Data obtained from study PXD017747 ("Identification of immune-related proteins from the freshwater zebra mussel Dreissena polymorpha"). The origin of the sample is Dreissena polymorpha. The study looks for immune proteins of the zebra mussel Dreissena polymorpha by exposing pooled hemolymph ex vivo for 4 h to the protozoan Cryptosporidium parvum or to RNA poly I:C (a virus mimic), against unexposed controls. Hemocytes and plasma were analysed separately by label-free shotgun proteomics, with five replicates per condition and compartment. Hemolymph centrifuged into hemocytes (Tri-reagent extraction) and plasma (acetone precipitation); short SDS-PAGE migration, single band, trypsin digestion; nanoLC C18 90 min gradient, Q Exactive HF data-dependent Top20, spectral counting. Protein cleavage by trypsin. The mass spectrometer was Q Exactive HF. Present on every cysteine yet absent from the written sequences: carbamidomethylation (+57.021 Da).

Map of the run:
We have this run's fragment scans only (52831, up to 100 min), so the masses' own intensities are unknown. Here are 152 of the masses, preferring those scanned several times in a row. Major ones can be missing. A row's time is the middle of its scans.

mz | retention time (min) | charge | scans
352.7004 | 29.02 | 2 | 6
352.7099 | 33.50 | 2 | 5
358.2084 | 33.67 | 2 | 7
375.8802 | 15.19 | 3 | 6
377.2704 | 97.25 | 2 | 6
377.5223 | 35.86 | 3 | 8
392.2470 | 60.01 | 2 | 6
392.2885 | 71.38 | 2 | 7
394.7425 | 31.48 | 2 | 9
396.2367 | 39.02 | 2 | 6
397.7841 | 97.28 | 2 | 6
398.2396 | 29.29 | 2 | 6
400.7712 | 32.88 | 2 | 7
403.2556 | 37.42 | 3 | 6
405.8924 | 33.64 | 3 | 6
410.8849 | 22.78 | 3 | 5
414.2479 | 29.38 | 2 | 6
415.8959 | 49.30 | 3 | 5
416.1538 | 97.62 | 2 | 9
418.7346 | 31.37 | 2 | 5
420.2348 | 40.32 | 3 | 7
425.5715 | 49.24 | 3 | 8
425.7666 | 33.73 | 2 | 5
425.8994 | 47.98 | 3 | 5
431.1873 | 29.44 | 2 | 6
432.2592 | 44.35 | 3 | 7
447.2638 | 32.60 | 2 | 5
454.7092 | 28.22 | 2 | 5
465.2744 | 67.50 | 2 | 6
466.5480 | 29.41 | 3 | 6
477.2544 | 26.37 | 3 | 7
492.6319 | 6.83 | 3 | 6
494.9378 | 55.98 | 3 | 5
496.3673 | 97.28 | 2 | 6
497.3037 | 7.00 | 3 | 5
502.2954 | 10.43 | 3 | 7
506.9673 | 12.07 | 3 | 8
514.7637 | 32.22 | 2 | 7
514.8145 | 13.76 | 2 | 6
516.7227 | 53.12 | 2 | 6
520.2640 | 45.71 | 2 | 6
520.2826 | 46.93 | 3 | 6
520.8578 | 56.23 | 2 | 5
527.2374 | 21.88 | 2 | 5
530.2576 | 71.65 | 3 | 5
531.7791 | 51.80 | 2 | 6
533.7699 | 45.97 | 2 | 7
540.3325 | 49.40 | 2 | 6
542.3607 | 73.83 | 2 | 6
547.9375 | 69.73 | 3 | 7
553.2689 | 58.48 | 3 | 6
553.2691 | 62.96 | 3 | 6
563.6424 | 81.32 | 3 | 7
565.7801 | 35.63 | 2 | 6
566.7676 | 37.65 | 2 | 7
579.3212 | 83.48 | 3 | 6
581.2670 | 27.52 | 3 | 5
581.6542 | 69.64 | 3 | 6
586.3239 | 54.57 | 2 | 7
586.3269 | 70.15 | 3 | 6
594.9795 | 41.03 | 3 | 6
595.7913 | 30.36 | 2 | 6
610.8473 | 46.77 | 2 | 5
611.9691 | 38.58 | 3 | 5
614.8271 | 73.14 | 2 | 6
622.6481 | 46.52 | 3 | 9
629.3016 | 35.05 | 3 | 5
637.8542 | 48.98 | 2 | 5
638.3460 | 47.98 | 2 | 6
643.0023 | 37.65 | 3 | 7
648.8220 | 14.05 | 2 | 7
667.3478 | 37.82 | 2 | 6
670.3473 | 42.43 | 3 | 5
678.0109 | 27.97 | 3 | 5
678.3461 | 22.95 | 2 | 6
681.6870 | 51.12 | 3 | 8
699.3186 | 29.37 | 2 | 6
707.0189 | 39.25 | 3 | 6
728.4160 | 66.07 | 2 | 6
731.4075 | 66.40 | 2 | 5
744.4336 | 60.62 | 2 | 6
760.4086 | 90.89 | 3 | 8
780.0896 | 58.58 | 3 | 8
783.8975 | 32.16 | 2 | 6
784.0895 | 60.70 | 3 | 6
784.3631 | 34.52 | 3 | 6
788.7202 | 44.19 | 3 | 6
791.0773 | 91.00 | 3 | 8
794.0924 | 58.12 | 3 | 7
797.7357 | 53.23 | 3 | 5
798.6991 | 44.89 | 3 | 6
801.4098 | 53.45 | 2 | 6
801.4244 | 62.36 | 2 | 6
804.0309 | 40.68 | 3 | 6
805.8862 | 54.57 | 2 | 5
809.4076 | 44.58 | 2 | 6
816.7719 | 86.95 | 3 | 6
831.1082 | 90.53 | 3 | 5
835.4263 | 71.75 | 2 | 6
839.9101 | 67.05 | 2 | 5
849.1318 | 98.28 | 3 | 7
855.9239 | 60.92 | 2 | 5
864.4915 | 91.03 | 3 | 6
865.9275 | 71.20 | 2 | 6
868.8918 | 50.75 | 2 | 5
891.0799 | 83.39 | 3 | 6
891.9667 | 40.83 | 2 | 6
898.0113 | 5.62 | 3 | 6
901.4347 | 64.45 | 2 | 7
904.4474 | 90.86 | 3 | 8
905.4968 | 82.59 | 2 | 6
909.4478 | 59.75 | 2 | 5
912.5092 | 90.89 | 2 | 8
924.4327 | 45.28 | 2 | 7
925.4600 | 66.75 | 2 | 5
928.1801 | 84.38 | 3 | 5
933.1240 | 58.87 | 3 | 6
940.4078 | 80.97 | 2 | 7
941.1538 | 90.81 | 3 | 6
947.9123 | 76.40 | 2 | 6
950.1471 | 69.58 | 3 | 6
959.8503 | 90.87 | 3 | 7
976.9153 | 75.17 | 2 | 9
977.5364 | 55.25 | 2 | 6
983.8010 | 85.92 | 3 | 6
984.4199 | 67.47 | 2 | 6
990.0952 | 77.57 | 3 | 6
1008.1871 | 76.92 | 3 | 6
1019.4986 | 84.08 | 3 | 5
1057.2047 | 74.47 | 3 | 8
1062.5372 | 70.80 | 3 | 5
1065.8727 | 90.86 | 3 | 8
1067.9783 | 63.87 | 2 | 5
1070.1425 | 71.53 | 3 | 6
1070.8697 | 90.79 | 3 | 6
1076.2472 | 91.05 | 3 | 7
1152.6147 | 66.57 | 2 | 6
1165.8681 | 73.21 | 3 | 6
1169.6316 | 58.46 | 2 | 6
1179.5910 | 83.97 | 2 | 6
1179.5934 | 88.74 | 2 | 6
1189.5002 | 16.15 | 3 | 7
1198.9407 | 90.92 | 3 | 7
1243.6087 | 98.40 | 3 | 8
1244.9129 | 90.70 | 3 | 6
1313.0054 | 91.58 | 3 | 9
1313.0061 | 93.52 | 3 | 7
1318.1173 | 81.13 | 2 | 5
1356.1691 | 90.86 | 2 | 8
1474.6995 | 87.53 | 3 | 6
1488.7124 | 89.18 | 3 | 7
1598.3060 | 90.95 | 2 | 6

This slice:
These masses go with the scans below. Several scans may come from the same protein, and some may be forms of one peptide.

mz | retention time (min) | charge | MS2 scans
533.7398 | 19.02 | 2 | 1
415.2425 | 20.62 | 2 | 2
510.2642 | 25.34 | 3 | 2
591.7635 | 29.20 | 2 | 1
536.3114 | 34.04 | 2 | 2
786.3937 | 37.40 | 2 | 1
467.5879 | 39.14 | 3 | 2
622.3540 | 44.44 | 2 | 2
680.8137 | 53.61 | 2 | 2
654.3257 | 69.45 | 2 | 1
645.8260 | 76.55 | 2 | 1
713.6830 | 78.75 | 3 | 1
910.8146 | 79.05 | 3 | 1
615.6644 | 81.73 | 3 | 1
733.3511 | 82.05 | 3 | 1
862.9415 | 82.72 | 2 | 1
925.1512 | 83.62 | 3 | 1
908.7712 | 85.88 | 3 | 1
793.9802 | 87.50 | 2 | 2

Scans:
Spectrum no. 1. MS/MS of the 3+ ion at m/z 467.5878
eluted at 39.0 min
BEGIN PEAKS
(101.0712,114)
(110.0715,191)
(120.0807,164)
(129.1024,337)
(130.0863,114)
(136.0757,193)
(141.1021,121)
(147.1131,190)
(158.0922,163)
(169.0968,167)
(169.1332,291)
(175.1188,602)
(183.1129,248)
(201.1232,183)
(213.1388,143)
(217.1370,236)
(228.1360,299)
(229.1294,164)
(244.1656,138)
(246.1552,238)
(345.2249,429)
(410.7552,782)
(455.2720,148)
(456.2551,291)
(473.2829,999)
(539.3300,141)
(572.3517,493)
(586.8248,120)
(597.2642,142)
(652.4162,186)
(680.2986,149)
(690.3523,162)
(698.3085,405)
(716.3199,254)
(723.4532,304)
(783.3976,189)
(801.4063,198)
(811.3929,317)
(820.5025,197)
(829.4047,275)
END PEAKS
Candidate: EVDRDTLVQVAR (99%)
Protein: T-complex protein 1 subunit zeta (DPMN_011215, A0A9D4N4L4)
Marked peaks: y1 at 175.1188, y2 at 246.1552, y3 at 345.2249, y4 at 473.2829, y5 at 572.3517, y10²⁺ at 586.8248, b6 at 716.3199, b7 at 829.4047, y1-NH3 at 158.0922, y2-NH3 at 229.1294, y4-H2O at 455.2720, y4-NH3 at 456.2551, b5-H2O at 597.2642, b6-H2O at 698.3085, b7-H2O at 811.3929, a2 at 201.1232, a7 at 801.4063, int(VQ) at 228.1360, imm(Q) at 101.0712

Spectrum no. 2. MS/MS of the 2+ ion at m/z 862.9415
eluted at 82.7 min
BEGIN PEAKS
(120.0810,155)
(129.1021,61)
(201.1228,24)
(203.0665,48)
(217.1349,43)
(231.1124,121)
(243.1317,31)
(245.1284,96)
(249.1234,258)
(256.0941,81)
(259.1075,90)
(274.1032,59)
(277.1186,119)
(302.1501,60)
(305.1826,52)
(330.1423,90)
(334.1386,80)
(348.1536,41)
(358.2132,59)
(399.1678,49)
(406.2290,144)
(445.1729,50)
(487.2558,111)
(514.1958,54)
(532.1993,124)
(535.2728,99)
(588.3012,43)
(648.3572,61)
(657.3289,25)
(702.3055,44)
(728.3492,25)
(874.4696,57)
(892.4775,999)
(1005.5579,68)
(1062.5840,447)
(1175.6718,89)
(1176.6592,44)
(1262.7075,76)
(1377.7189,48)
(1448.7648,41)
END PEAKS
Candidate: EFADSIGIPFLETSAK (99%)
Protein: Uncharacterized protein (DPMN_097179, A0A9D4LA33)
Marked peaks: y3 at 305.1826, y4 at 406.2290, y5 at 535.2728, y6 at 648.3572, y8 at 892.4775, y9 at 1005.5579, y10 at 1062.5840, y11 at 1175.6718, y12 at 1262.7075, y13 at 1377.7189, y14 at 1448.7648, b2 at 277.1186, b3 at 348.1536, y1-H2O at 129.1021, y2-NH3 at 201.1228, y8-H2O at 874.4696, b2-H2O at 259.1075, b3-H2O at 330.1423, b4-H2O at 445.1729, b5-H2O at 532.1993, b7-H2O at 702.3055, a2 at 249.1234, int(DS) at 203.0665, int(PF-CO) at 217.1349, int(PF) at 245.1284, int(ADS-H2O) at 256.0941, int(ADS) at 274.1032, int(FAD) at 334.1386, int(IPF) at 358.2132, int(PFLE) at 487.2558, int(PFLET) at 588.3012, imm(F) at 120.0810

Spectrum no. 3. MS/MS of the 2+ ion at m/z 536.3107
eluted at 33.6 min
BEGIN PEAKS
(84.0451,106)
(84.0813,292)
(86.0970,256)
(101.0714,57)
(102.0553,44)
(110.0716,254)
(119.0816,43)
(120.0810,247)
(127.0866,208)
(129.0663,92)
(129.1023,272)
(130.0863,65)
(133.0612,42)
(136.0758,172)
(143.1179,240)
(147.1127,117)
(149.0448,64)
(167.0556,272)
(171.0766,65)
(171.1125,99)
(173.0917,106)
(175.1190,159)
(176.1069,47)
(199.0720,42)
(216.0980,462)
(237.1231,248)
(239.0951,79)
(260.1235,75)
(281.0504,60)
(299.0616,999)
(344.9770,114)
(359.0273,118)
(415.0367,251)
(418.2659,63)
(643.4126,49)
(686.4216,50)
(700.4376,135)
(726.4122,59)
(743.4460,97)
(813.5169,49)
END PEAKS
Candidate: TNLGPK(+43.01)GTLK (85%)
Protein: T-complex protein 1 subunit zeta (DPMN_011215, A0A9D4N4L4)
Marked peaks: y1 at 147.1127, y4 at 418.2659, y6 at 686.4216, y7 at 743.4460, b2 at 216.0980, y1-H2O at 129.1023, y1-NH3 at 130.0863, y7-NH3 at 726.4122, b2-NH3 at 199.0720, imm(K-NH3) at 84.0813, imm(L/I) at 86.0970

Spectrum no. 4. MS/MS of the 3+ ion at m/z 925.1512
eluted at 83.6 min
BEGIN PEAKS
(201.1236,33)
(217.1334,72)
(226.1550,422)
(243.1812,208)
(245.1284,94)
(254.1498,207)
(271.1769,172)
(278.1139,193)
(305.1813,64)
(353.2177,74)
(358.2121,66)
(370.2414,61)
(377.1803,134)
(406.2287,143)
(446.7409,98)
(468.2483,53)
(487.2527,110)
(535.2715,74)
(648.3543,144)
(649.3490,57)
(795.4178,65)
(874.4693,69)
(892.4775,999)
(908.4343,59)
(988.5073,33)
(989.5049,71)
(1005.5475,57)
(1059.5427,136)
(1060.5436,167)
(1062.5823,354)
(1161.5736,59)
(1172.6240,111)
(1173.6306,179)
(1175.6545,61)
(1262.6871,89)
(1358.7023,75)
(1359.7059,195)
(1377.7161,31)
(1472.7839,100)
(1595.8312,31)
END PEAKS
Candidate: (+43.01)-KVVDYTTAKEFADSIGIPFLETSAK (50%); or K(+43.01)VVDYTTAKEFADSIGIPFLETSAK (40%)
The doubt is over which residue is modified.
Protein: Uncharacterized protein (DPMN_097179, A0A9D4LA33)
Marked peaks (first sequence): y3 at 305.1813, y4 at 406.2287, y5 at 535.2715, y6 at 648.3543, y7 at 795.4178, y8 at 892.4775, y8²⁺ at 446.7409, y9 at 1005.5475, y10 at 1062.5823, y11 at 1175.6545, y12 at 1262.6871, y13 at 1377.7161, y15 at 1595.8312, b2 at 271.1769, b3 at 370.2414, y2-NH3 at 201.1236, y8-H2O at 874.4693, y13-H2O at 1359.7059, b2-NH3 at 254.1498, b3-NH3 at 353.2177, b4-NH3 at 468.2483, b10-NH3 at 1161.5736, a2 at 243.1812, int(PF-CO) at 217.1334, int(PF) at 245.1284, int(IPF) at 358.2121, int(PFLE) at 487.2527

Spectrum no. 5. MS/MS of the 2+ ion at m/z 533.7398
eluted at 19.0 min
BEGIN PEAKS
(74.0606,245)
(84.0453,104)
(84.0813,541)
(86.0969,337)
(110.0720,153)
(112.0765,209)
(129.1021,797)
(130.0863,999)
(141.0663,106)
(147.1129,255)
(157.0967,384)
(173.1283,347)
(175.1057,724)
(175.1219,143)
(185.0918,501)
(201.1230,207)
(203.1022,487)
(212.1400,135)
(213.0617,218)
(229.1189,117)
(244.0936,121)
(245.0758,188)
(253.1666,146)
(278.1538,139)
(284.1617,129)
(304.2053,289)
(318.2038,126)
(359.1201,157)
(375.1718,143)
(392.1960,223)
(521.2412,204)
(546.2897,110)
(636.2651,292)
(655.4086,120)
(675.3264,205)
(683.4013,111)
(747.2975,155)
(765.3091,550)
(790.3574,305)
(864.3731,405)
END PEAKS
Candidate: TTVEDENMK (99%)
Protein: Heat shock protein 70 (DPMN_194807, A0A9D4BG43)
Marked peaks: y1 at 147.1129, y2 at 278.1538, y3 at 392.1960, y4 at 521.2412, y5 at 636.2651, y6 at 765.3091, y7 at 864.3731, b2 at 203.1022, y1-H2O at 129.1021, y1-NH3 at 130.0863, y3-NH3 at 375.1718, y6-H2O at 747.2975, b2-H2O at 185.0918, b3-H2O at 284.1617, a1 at 74.0606, a2 at 175.1057, int(TV-CO) at 173.1283, int(TV) at 201.1230, int(VE) at 229.1189, int(EN) at 244.0936, int(ED) at 245.0758, int(DEN) at 359.1201, imm(E-H2O) at 84.0453, imm(K-NH3) at 84.0813

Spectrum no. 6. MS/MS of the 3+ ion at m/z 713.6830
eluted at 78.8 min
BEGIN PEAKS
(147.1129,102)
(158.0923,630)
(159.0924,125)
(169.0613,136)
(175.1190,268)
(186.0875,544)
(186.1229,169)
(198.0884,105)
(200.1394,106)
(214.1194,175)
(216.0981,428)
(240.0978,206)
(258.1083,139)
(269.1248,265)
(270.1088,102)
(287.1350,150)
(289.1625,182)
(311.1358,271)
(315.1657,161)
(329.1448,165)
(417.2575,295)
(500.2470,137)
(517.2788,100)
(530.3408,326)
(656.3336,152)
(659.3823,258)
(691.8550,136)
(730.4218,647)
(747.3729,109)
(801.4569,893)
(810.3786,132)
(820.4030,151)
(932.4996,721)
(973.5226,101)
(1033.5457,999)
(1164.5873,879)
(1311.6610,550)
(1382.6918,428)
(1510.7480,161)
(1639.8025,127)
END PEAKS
Candidate: NATNVEQAFMTMAAEIKNR (99%)
Protein: Uncharacterized protein (DPMN_097179, A0A9D4LA33)
Marked peaks: y1 at 175.1190, y2 at 289.1625, y3 at 417.2575, y4 at 530.3408, y5 at 659.3823, y6 at 730.4218, y7 at 801.4569, y8 at 932.4996, y9 at 1033.5457, y9²⁺ at 517.2788, y10 at 1164.5873, y11 at 1311.6610, y11²⁺ at 656.3336, y12 at 1382.6918, y12²⁺ at 691.8550, y13 at 1510.7480, y14 at 1639.8025, y14²⁺ at 820.4030, b2 at 186.0875, b3 at 287.1350, b5 at 500.2470, y13-NH3²⁺ at 747.3729, b2-NH3 at 169.0613, b3-H2O at 269.1248, b3-NH3 at 270.1088, b8-H2O at 810.3786, a2 at 158.0923, int(NV-CO) at 186.1229, int(TN-H2O) at 198.0884, int(NV) at 214.1194, int(TN) at 216.0981, int(EQ-H2O) at 240.0978, int(EQ) at 258.1083, int(EQA-H2O) at 311.1358, int(TNV) at 315.1657, int(EQA) at 329.1448

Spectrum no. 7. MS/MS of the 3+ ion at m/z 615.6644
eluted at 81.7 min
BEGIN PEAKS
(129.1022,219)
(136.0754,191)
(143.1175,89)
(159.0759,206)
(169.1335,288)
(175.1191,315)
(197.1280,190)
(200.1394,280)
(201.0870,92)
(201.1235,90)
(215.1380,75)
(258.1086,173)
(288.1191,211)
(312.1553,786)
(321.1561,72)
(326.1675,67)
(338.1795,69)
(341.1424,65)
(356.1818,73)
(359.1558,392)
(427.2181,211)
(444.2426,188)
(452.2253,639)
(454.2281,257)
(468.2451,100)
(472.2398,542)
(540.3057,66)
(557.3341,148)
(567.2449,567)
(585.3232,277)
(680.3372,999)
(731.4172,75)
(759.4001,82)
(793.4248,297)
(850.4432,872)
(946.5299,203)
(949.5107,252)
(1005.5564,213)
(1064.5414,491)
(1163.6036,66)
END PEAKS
Candidate: TGEALIPVDVGILDNYR (99%)
Protein: T-complex protein 1 subunit zeta (DPMN_011215, A0A9D4N4L4)
Marked peaks: y1 at 175.1191, y2 at 338.1795, y3 at 452.2253, y5 at 680.3372, y6 at 793.4248, y7 at 850.4432, y8 at 949.5107, y9 at 1064.5414, y10 at 1163.6036, b2 at 159.0759, b3 at 288.1191, b4 at 359.1558, b5 at 472.2398, b6 at 585.3232, y2-NH3 at 321.1561, b4-H2O at 341.1424, b5-H2O at 454.2281, a5 at 444.2426, int(PV-CO) at 169.1335, int(PV) at 197.1280, int(EA) at 201.0870, int(GEA) at 258.1086, int(PVD) at 312.1553, int(PVDVG) at 468.2451, imm(Y) at 136.0754

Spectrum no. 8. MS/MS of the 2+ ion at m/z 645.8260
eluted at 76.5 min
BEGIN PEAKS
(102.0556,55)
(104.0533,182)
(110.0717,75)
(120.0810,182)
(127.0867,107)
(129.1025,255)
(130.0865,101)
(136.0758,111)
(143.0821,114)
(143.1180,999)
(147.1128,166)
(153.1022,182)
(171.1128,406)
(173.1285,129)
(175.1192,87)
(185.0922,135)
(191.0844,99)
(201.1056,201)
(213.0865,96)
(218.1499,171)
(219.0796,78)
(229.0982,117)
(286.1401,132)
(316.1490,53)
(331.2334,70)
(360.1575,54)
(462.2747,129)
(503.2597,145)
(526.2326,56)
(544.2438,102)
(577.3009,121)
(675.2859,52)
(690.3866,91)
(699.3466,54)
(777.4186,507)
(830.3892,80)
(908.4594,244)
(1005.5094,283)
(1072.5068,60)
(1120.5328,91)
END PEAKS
Candidate: GIDPMSLDMLAK (99%)
Protein: T-complex protein 1 subunit zeta (DPMN_011215, A0A9D4N4L4)
Marked peaks: y1 at 147.1128, y2 at 218.1499, y3 at 331.2334, y4 at 462.2747, y5 at 577.3009, y6 at 690.3866, y7 at 777.4186, y8 at 908.4594, y9 at 1005.5094, y9²⁺ at 503.2597, y10 at 1120.5328, b2 at 171.1128, b3 at 286.1401, y1-H2O at 129.1025, y1-NH3 at 130.0865, b2-H2O at 153.1022, a2 at 143.1180, int(DP-CO) at 185.0922, int(MS-CO) at 191.0844, int(PM-CO) at 201.1056, int(DP) at 213.0865, int(MS) at 219.0796, int(PM) at 229.0982, int(SLD) at 316.1490, int(LDM) at 360.1575, int(PMSLD) at 544.2438, int(PMSLDM) at 675.2859, imm(M) at 104.0533

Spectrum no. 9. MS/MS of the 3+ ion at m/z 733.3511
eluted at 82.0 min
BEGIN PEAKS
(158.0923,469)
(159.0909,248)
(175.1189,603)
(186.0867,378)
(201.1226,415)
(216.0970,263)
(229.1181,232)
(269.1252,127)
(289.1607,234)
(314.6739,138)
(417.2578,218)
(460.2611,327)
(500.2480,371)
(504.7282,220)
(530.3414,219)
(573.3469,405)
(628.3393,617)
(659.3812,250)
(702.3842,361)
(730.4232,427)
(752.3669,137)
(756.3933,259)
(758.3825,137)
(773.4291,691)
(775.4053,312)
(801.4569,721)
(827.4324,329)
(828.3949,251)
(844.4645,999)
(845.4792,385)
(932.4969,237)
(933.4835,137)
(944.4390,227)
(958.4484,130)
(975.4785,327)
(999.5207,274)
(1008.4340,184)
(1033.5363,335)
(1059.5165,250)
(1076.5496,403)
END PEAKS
Relative to scan 6, the neutral mass is about 59.00 Da heavier. The peaks in common include that scan's b2, b5, y1 and y2.
Candidate: NATNVEQAFM(+15.99)TMAAEIK(+43.01)NR (90%)
Protein: Uncharacterized protein (DPMN_097179, A0A9D4LA33)
Marked peaks: y1 at 175.1189, y2 at 289.1607, y3 at 460.2611, y4 at 573.3469, y5 at 702.3842, y6 at 773.4291, y7 at 844.4645, y9 at 1076.5496, b2 at 186.0867, b5 at 500.2480, b8 at 828.3949, y6-NH3 at 756.3933, y7-NH3 at 827.4324, y9-NH3 at 1059.5165, b3-H2O at 269.1252, a2 at 158.0923, int(VE-CO) at 201.1226, int(TN) at 216.0970, int(VE) at 229.1181

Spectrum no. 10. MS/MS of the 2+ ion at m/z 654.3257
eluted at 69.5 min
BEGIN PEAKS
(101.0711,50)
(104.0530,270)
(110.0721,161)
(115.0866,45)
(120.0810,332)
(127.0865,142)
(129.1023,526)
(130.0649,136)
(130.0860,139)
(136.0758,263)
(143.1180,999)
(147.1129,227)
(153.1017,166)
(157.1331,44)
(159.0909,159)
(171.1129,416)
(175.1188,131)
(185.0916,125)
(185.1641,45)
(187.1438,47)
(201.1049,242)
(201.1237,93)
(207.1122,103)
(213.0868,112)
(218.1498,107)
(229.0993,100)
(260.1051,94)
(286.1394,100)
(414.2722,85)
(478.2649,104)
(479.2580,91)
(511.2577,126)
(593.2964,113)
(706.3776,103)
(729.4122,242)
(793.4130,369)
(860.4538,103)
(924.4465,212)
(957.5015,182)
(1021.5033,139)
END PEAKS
Candidate: GIDPMSLDM(+15.99)LAK picked at isotope +1 (99%)
Protein: T-complex protein 1 subunit zeta (DPMN_011215, A0A9D4N4L4)
Marked peaks: y1 at 147.1129, y2 at 218.1498, y4 at 478.2649, y5 at 593.2964, y6 at 706.3776, y7 at 793.4130, y8 at 924.4465, y9 at 1021.5033, y9²⁺ at 511.2577, b2 at 171.1129, b3 at 286.1394, y1-H2O at 129.1023, y1-NH3 at 130.0860, y2-NH3 at 201.1237, y4-CH4SO at 414.2722, y7-CH4SO at 729.4122, y8-CH4SO at 860.4538, y9-CH4SO at 957.5015, y9-CH4SO²⁺ at 479.2580, b2-H2O at 153.1017, a2 at 143.1180, int(DP-CO) at 185.0916, int(PM-CO) at 201.1049, int(DP) at 213.0868, int(PM) at 229.0993, imm(M) at 104.0530

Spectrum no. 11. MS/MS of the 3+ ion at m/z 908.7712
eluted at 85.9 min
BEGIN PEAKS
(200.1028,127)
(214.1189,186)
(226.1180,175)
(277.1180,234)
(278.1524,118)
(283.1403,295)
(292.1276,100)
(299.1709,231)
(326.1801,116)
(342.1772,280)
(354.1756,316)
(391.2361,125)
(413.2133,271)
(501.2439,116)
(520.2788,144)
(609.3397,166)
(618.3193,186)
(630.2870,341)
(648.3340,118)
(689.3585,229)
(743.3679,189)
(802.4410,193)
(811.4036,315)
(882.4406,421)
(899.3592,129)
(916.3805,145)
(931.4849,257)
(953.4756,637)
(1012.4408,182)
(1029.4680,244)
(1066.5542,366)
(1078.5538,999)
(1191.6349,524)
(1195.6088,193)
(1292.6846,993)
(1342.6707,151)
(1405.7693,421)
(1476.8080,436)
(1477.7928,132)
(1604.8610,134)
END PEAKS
Candidate: NAIEDNCVLPGAGAFEIAAYQELMK (99%)
Protein: T-complex protein 1 subunit zeta (DPMN_011215, A0A9D4N4L4)
Marked peaks: y2 at 278.1524, y3 at 391.2361, y4 at 520.2788, y5 at 648.3340, y6 at 811.4036, y7 at 882.4406, y8 at 953.4756, y9 at 1066.5542, y10 at 1195.6088, y11 at 1342.6707, b3 at 299.1709, b8 at 916.3805, b9 at 1029.4680, b8-NH3 at 899.3592, b9-NH3 at 1012.4408, int(AGA) at 200.1028, int(PGA) at 226.1180, int(PGAG) at 283.1403, int(PGAGA) at 354.1756, int(PGAGAF) at 501.2439

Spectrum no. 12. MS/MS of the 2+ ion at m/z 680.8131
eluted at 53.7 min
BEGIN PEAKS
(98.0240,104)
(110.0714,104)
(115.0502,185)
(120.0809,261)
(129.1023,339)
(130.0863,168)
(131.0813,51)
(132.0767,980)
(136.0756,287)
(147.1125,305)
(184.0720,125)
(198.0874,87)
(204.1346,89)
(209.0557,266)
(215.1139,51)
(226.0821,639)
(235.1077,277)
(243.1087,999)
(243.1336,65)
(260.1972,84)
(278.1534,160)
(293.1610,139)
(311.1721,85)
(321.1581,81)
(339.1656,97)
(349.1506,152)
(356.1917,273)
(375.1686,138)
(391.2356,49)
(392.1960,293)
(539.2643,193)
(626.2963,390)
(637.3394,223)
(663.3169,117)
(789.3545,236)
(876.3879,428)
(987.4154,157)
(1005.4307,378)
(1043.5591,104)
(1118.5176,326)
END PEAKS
Candidate: NQLESYSFNMK (99%)
Protein: Heat shock protein 70 (DPMN_194807, A0A9D4BG43)
Marked peaks: y1 at 147.1125, y2 at 278.1534, y3 at 392.1960, y4 at 539.2643, y5 at 626.2963, y6 at 789.3545, y7 at 876.3879, y8 at 1005.4307, y9 at 1118.5176, b2 at 243.1087, b3 at 356.1917, y1-H2O at 129.1023, y1-NH3 at 130.0863, y3-NH3 at 375.1686, y8-H2O at 987.4154, b2-NH3 at 226.0821, b3-NH3 at 339.1656, a2 at 215.1139, int(SF) at 235.1077, int(LE) at 243.1336, int(SFN) at 349.1506, imm(F) at 120.0809, imm(Y) at 136.0756

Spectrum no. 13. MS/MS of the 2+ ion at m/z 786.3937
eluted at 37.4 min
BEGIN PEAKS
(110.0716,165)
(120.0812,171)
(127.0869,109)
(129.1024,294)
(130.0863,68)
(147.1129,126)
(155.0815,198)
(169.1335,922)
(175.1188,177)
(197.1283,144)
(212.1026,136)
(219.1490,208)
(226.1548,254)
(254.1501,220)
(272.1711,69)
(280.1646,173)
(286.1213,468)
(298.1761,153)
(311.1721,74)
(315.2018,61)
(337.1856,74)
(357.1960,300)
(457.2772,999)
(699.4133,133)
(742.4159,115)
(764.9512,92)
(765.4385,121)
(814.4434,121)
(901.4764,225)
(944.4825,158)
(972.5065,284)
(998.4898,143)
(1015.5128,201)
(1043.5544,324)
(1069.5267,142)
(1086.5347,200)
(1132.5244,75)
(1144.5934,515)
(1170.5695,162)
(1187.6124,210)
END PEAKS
Candidate: MGPVTAASDNK(+43.01)PNVK (45%); or (+43.01)-MGPVTAASDNKPNVK (5%)
The doubt is over which residue is modified.
Protein: Uncharacterized protein (DPMN_097179, A0A9D4LA33), if the peptide is right
Marked peaks (first sequence): y1 at 147.1129, y4 at 457.2772, y6 at 742.4159, y8 at 944.4825, y9 at 1015.5128, y10 at 1086.5347, y11 at 1187.6124, b3 at 286.1213, y1-H2O at 129.1024, y1-NH3 at 130.0863, y9-NH3 at 998.4898, y10-NH3 at 1069.5267, y11-NH3 at 1170.5695, int(GPV) at 254.1501, int(PVT-H2O) at 280.1646, int(PVT) at 298.1761, int(PNV) at 311.1721

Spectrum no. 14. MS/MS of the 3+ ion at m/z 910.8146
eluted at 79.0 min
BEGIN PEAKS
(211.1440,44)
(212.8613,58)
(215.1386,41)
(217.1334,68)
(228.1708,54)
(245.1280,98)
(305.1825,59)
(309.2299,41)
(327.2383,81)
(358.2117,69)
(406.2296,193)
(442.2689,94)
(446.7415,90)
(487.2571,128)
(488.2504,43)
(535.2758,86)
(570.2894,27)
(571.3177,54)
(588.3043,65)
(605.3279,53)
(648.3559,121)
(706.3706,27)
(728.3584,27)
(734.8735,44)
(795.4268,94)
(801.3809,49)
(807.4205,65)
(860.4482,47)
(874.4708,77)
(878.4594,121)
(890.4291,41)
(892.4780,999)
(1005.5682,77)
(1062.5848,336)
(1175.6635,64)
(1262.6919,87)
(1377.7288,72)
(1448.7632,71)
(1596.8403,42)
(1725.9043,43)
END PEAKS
Relative to scan 2, this peptide measures about 1005.55 Da heavier. Shared peaks include that scan's y6, y8, y9, y10, y11, y12, y13 and y14.
Candidate: KVVDYTTAKEFADSIGIPFLETSAK (99%)
Protein: Uncharacterized protein (DPMN_097179, A0A9D4LA33)
Marked peaks: y3 at 305.1825, y4 at 406.2296, y5 at 535.2758, y6 at 648.3559, y7 at 795.4268, y8 at 892.4780, y8²⁺ at 446.7415, y9 at 1005.5682, y10 at 1062.5848, y11 at 1175.6635, y12 at 1262.6919, y13 at 1377.7288, y14 at 1448.7632, b2 at 228.1708, b3 at 327.2383, b4 at 442.2689, b5 at 605.3279, b6 at 706.3706, b7 at 807.4205, b8 at 878.4594, b13²⁺ at 734.8735, y8-H2O at 874.4708, b2-NH3 at 211.1440, b3-H2O at 309.2299, b5-NH3 at 588.3043, b8-H2O at 860.4482, int(PF-CO) at 217.1334, int(PF) at 245.1280, int(IPF) at 358.2117, int(PFLE) at 487.2571

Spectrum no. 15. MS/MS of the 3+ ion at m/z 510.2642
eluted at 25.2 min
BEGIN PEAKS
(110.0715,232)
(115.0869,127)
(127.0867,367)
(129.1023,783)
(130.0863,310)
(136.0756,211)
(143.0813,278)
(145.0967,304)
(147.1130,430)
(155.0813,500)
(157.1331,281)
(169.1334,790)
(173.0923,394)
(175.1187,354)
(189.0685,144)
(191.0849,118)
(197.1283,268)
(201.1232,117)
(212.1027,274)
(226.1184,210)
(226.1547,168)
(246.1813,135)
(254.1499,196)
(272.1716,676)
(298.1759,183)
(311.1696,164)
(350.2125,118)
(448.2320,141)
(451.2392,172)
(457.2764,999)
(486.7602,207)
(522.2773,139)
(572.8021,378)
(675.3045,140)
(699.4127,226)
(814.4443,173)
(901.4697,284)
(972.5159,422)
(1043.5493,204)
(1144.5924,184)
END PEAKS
Candidate: MGPVTAASDNKPNVK (99%)
Protein: Uncharacterized protein (DPMN_097179, A0A9D4LA33)
Marked peaks: y1 at 147.1130, y2 at 246.1813, y4 at 457.2764, y6 at 699.4127, y6²⁺ at 350.2125, y7 at 814.4443, y8 at 901.4697, y8²⁺ at 451.2392, y9 at 972.5159, y9²⁺ at 486.7602, y10 at 1043.5493, y10²⁺ at 522.2773, y11 at 1144.5924, y11²⁺ at 572.8021, b2 at 189.0685, y1-H2O at 129.1023, y1-NH3 at 130.0863, int(GPV) at 254.1499, int(PVT) at 298.1759, int(PNV) at 311.1696

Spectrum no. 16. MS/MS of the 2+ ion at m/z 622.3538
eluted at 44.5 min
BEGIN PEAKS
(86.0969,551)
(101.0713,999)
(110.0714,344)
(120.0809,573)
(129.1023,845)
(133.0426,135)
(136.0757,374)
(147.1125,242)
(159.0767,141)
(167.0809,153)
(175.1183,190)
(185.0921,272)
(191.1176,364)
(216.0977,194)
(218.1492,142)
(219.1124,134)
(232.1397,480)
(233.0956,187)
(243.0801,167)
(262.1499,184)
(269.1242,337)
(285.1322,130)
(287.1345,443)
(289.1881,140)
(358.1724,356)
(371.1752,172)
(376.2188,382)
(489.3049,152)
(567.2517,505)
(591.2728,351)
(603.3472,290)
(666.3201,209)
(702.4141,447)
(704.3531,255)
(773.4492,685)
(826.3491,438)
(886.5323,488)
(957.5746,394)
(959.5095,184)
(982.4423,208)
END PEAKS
Candidate: ASQALAVNISAAK (99%)
Protein: T-complex protein 1 subunit zeta (DPMN_011215, A0A9D4N4L4)
Marked peaks: y1 at 147.1125, y2 at 218.1492, y3 at 289.1881, y4 at 376.2188, y5 at 489.3049, y6 at 603.3472, y7 at 702.4141, y8 at 773.4492, y9 at 886.5323, y10 at 957.5746, b2 at 159.0767, b3 at 287.1345, b4 at 358.1724, y1-H2O at 129.1023, b3-H2O at 269.1242, imm(L/I) at 86.0969, imm(Q) at 101.0713

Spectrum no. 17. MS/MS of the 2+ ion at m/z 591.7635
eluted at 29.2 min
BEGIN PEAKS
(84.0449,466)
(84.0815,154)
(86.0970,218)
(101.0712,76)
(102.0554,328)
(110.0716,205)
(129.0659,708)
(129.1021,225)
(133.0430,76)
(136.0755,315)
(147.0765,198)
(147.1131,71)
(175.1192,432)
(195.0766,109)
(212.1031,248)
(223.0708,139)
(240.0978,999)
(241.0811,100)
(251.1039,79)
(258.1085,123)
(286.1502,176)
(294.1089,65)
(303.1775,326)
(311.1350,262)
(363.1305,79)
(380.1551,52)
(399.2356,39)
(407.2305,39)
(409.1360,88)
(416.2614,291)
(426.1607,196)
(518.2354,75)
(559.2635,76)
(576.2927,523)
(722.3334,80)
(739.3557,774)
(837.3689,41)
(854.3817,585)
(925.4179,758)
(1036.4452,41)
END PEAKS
Candidate: EQADYCIQR (99%)
Protein: EF-hand domain-containing protein (DPMN_155818, A0A9D4JBQ5)
Marked peaks: y1 at 175.1192, y2 at 303.1775, y3 at 416.2614, y4 at 576.2927, y5 at 739.3557, y6 at 854.3817, y7 at 925.4179, b2 at 258.1085, y2-NH3 at 286.1502, y3-NH3 at 399.2356, y4-NH3 at 559.2635, y5-NH3 at 722.3334, y8-NH3 at 1036.4452, y8-H2O²⁺ at 518.2354, b2-H2O at 240.0978, b2-NH3 at 241.0811, b3-H2O at 311.1350, b4-H2O at 426.1607, a1 at 102.0554, imm(E-H2O) at 84.0449, imm(L/I) at 86.0970, imm(Q) at 101.0712, imm(C(cam)) at 133.0430, imm(Y) at 136.0755

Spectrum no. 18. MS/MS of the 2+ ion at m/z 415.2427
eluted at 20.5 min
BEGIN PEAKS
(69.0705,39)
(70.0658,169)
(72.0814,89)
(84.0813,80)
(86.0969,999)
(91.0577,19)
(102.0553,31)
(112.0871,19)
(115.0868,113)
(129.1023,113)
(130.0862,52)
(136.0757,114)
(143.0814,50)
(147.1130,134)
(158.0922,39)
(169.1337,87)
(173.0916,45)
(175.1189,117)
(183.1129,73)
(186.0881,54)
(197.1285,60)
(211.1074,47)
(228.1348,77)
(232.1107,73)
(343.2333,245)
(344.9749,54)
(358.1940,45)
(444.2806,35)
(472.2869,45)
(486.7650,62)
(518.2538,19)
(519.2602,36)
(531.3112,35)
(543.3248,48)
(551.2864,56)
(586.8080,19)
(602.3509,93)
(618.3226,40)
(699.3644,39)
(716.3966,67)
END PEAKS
Candidate: INASTPVK (99%)
Protein: Uncharacterized protein (DPMN_097179, A0A9D4LA33)
Marked peaks: y1 at 147.1130, y3 at 343.2333, y4 at 444.2806, y5 at 531.3112, y6 at 602.3509, y7 at 716.3966, b2 at 228.1348, y1-H2O at 129.1023, y1-NH3 at 130.0862, y7-NH3 at 699.3644, b2-NH3 at 211.1074, int(NA-CO) at 158.0922, int(PV-CO) at 169.1337, int(NA) at 186.0881, int(PV) at 197.1285, imm(P) at 70.0658, imm(V) at 72.0814, imm(K-NH3) at 84.0813, imm(L/I) at 86.0969

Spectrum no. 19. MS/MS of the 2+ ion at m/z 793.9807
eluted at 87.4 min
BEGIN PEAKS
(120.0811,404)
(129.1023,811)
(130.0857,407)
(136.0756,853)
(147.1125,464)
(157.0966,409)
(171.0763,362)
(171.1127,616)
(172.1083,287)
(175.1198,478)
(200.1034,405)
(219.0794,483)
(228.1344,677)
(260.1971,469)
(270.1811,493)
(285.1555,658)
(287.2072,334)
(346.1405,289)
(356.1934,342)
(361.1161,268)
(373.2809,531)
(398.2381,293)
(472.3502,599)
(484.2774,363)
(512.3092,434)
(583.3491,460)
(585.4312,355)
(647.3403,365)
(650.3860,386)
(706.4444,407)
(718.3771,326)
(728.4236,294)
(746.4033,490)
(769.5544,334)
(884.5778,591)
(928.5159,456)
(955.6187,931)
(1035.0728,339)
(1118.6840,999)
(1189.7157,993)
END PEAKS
Candidate: LGVQAYADALLVIIK (99%)
Protein: T-complex protein 1 subunit zeta (DPMN_011215, A0A9D4N4L4)
Marked peaks: y1 at 147.1125, y2 at 260.1971, y3 at 373.2809, y4 at 472.3502, y5 at 585.4312, y7 at 769.5544, y8 at 884.5778, y9 at 955.6187, y10 at 1118.6840, y11 at 1189.7157, b2 at 171.1127, b3 at 270.1811, b4 at 398.2381, y1-H2O at 129.1023, y1-NH3 at 130.0857, y12-H2O²⁺ at 650.3860, y14-H2O²⁺ at 728.4236, int(GV) at 157.0966, int(QA-CO) at 172.1083, int(QA) at 200.1034, int(VQ) at 228.1344, int(GVQ) at 285.1555, int(GVQA) at 356.1934, imm(Y) at 136.0756

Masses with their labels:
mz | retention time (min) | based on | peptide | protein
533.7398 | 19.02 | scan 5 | TTVEDENMK | Heat shock protein 70 (A0A9D4BG43)
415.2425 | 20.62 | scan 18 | INASTPVK | Uncharacterized protein (A0A9D4LA33)
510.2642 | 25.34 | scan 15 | MGPVTAASDNKPNVK | Uncharacterized protein (A0A9D4LA33)
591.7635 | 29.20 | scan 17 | EQADYCIQR | EF-hand domain-containing protein (A0A9D4JBQ5)
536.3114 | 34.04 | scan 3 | TNLGPK(+43.01)GTLK | T-complex protein 1 subunit zeta (A0A9D4N4L4)
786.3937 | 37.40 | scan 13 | MGPVTAASDNK(+43.01)PNVK (only a guess) | Uncharacterized protein (A0A9D4LA33), if the peptide is right
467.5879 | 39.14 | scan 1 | EVDRDTLVQVAR | T-complex protein 1 subunit zeta (A0A9D4N4L4)
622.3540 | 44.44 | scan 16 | ASQALAVNISAAK | T-complex protein 1 subunit zeta (A0A9D4N4L4)
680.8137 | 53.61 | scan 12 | NQLESYSFNMK | Heat shock protein 70 (A0A9D4BG43)
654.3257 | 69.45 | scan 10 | GIDPMSLDM(+15.99)LAK picked at isotope +1 | T-complex protein 1 subunit zeta (A0A9D4N4L4)
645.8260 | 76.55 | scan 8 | GIDPMSLDMLAK | T-complex protein 1 subunit zeta (A0A9D4N4L4)
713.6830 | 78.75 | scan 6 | NATNVEQAFMTMAAEIKNR | Uncharacterized protein (A0A9D4LA33)
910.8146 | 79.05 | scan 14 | KVVDYTTAKEFADSIGIPFLETSAK | Uncharacterized protein (A0A9D4LA33)
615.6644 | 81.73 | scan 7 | TGEALIPVDVGILDNYR | T-complex protein 1 subunit zeta (A0A9D4N4L4)
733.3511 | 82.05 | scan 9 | NATNVEQAFM(+15.99)TMAAEIK(+43.01)NR | Uncharacterized protein (A0A9D4LA33)
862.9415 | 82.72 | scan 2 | EFADSIGIPFLETSAK | Uncharacterized protein (A0A9D4LA33)
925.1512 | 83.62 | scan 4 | (+43.01)-KVVDYTTAKEFADSIGIPFLETSAK (site uncertain) | Uncharacterized protein (A0A9D4LA33)
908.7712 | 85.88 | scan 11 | NAIEDNCVLPGAGAFEIAAYQELMK | T-complex protein 1 subunit zeta (A0A9D4N4L4)
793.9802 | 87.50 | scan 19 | LGVQAYADALLVIIK | T-complex protein 1 subunit zeta (A0A9D4N4L4)

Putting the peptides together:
- Scans 1, 3, 7, 8, 10, 11, 16 and 19: 7 peptides of T-complex protein 1 subunit zeta (DPMN_011215, A0A9D4N4L4). These scans cover residues 16-28, 36-45, 142-153, 296-307, 400-424, 435-449 and 483-499 of its 533 residues.
- Scans 2, 4, 6, 9, 14, 15 and 18: 5 peptides of Uncharacterized protein (DPMN_097179, A0A9D4LA33). These scans cover residues 124-190 of its 197 residues. Scan 13 may belong here too.
- Scans 5 and 12: 2 peptides of Heat shock protein 70 (DPMN_194807, A0A9D4BG43). These scans cover residues 454-473 of its 1135 residues.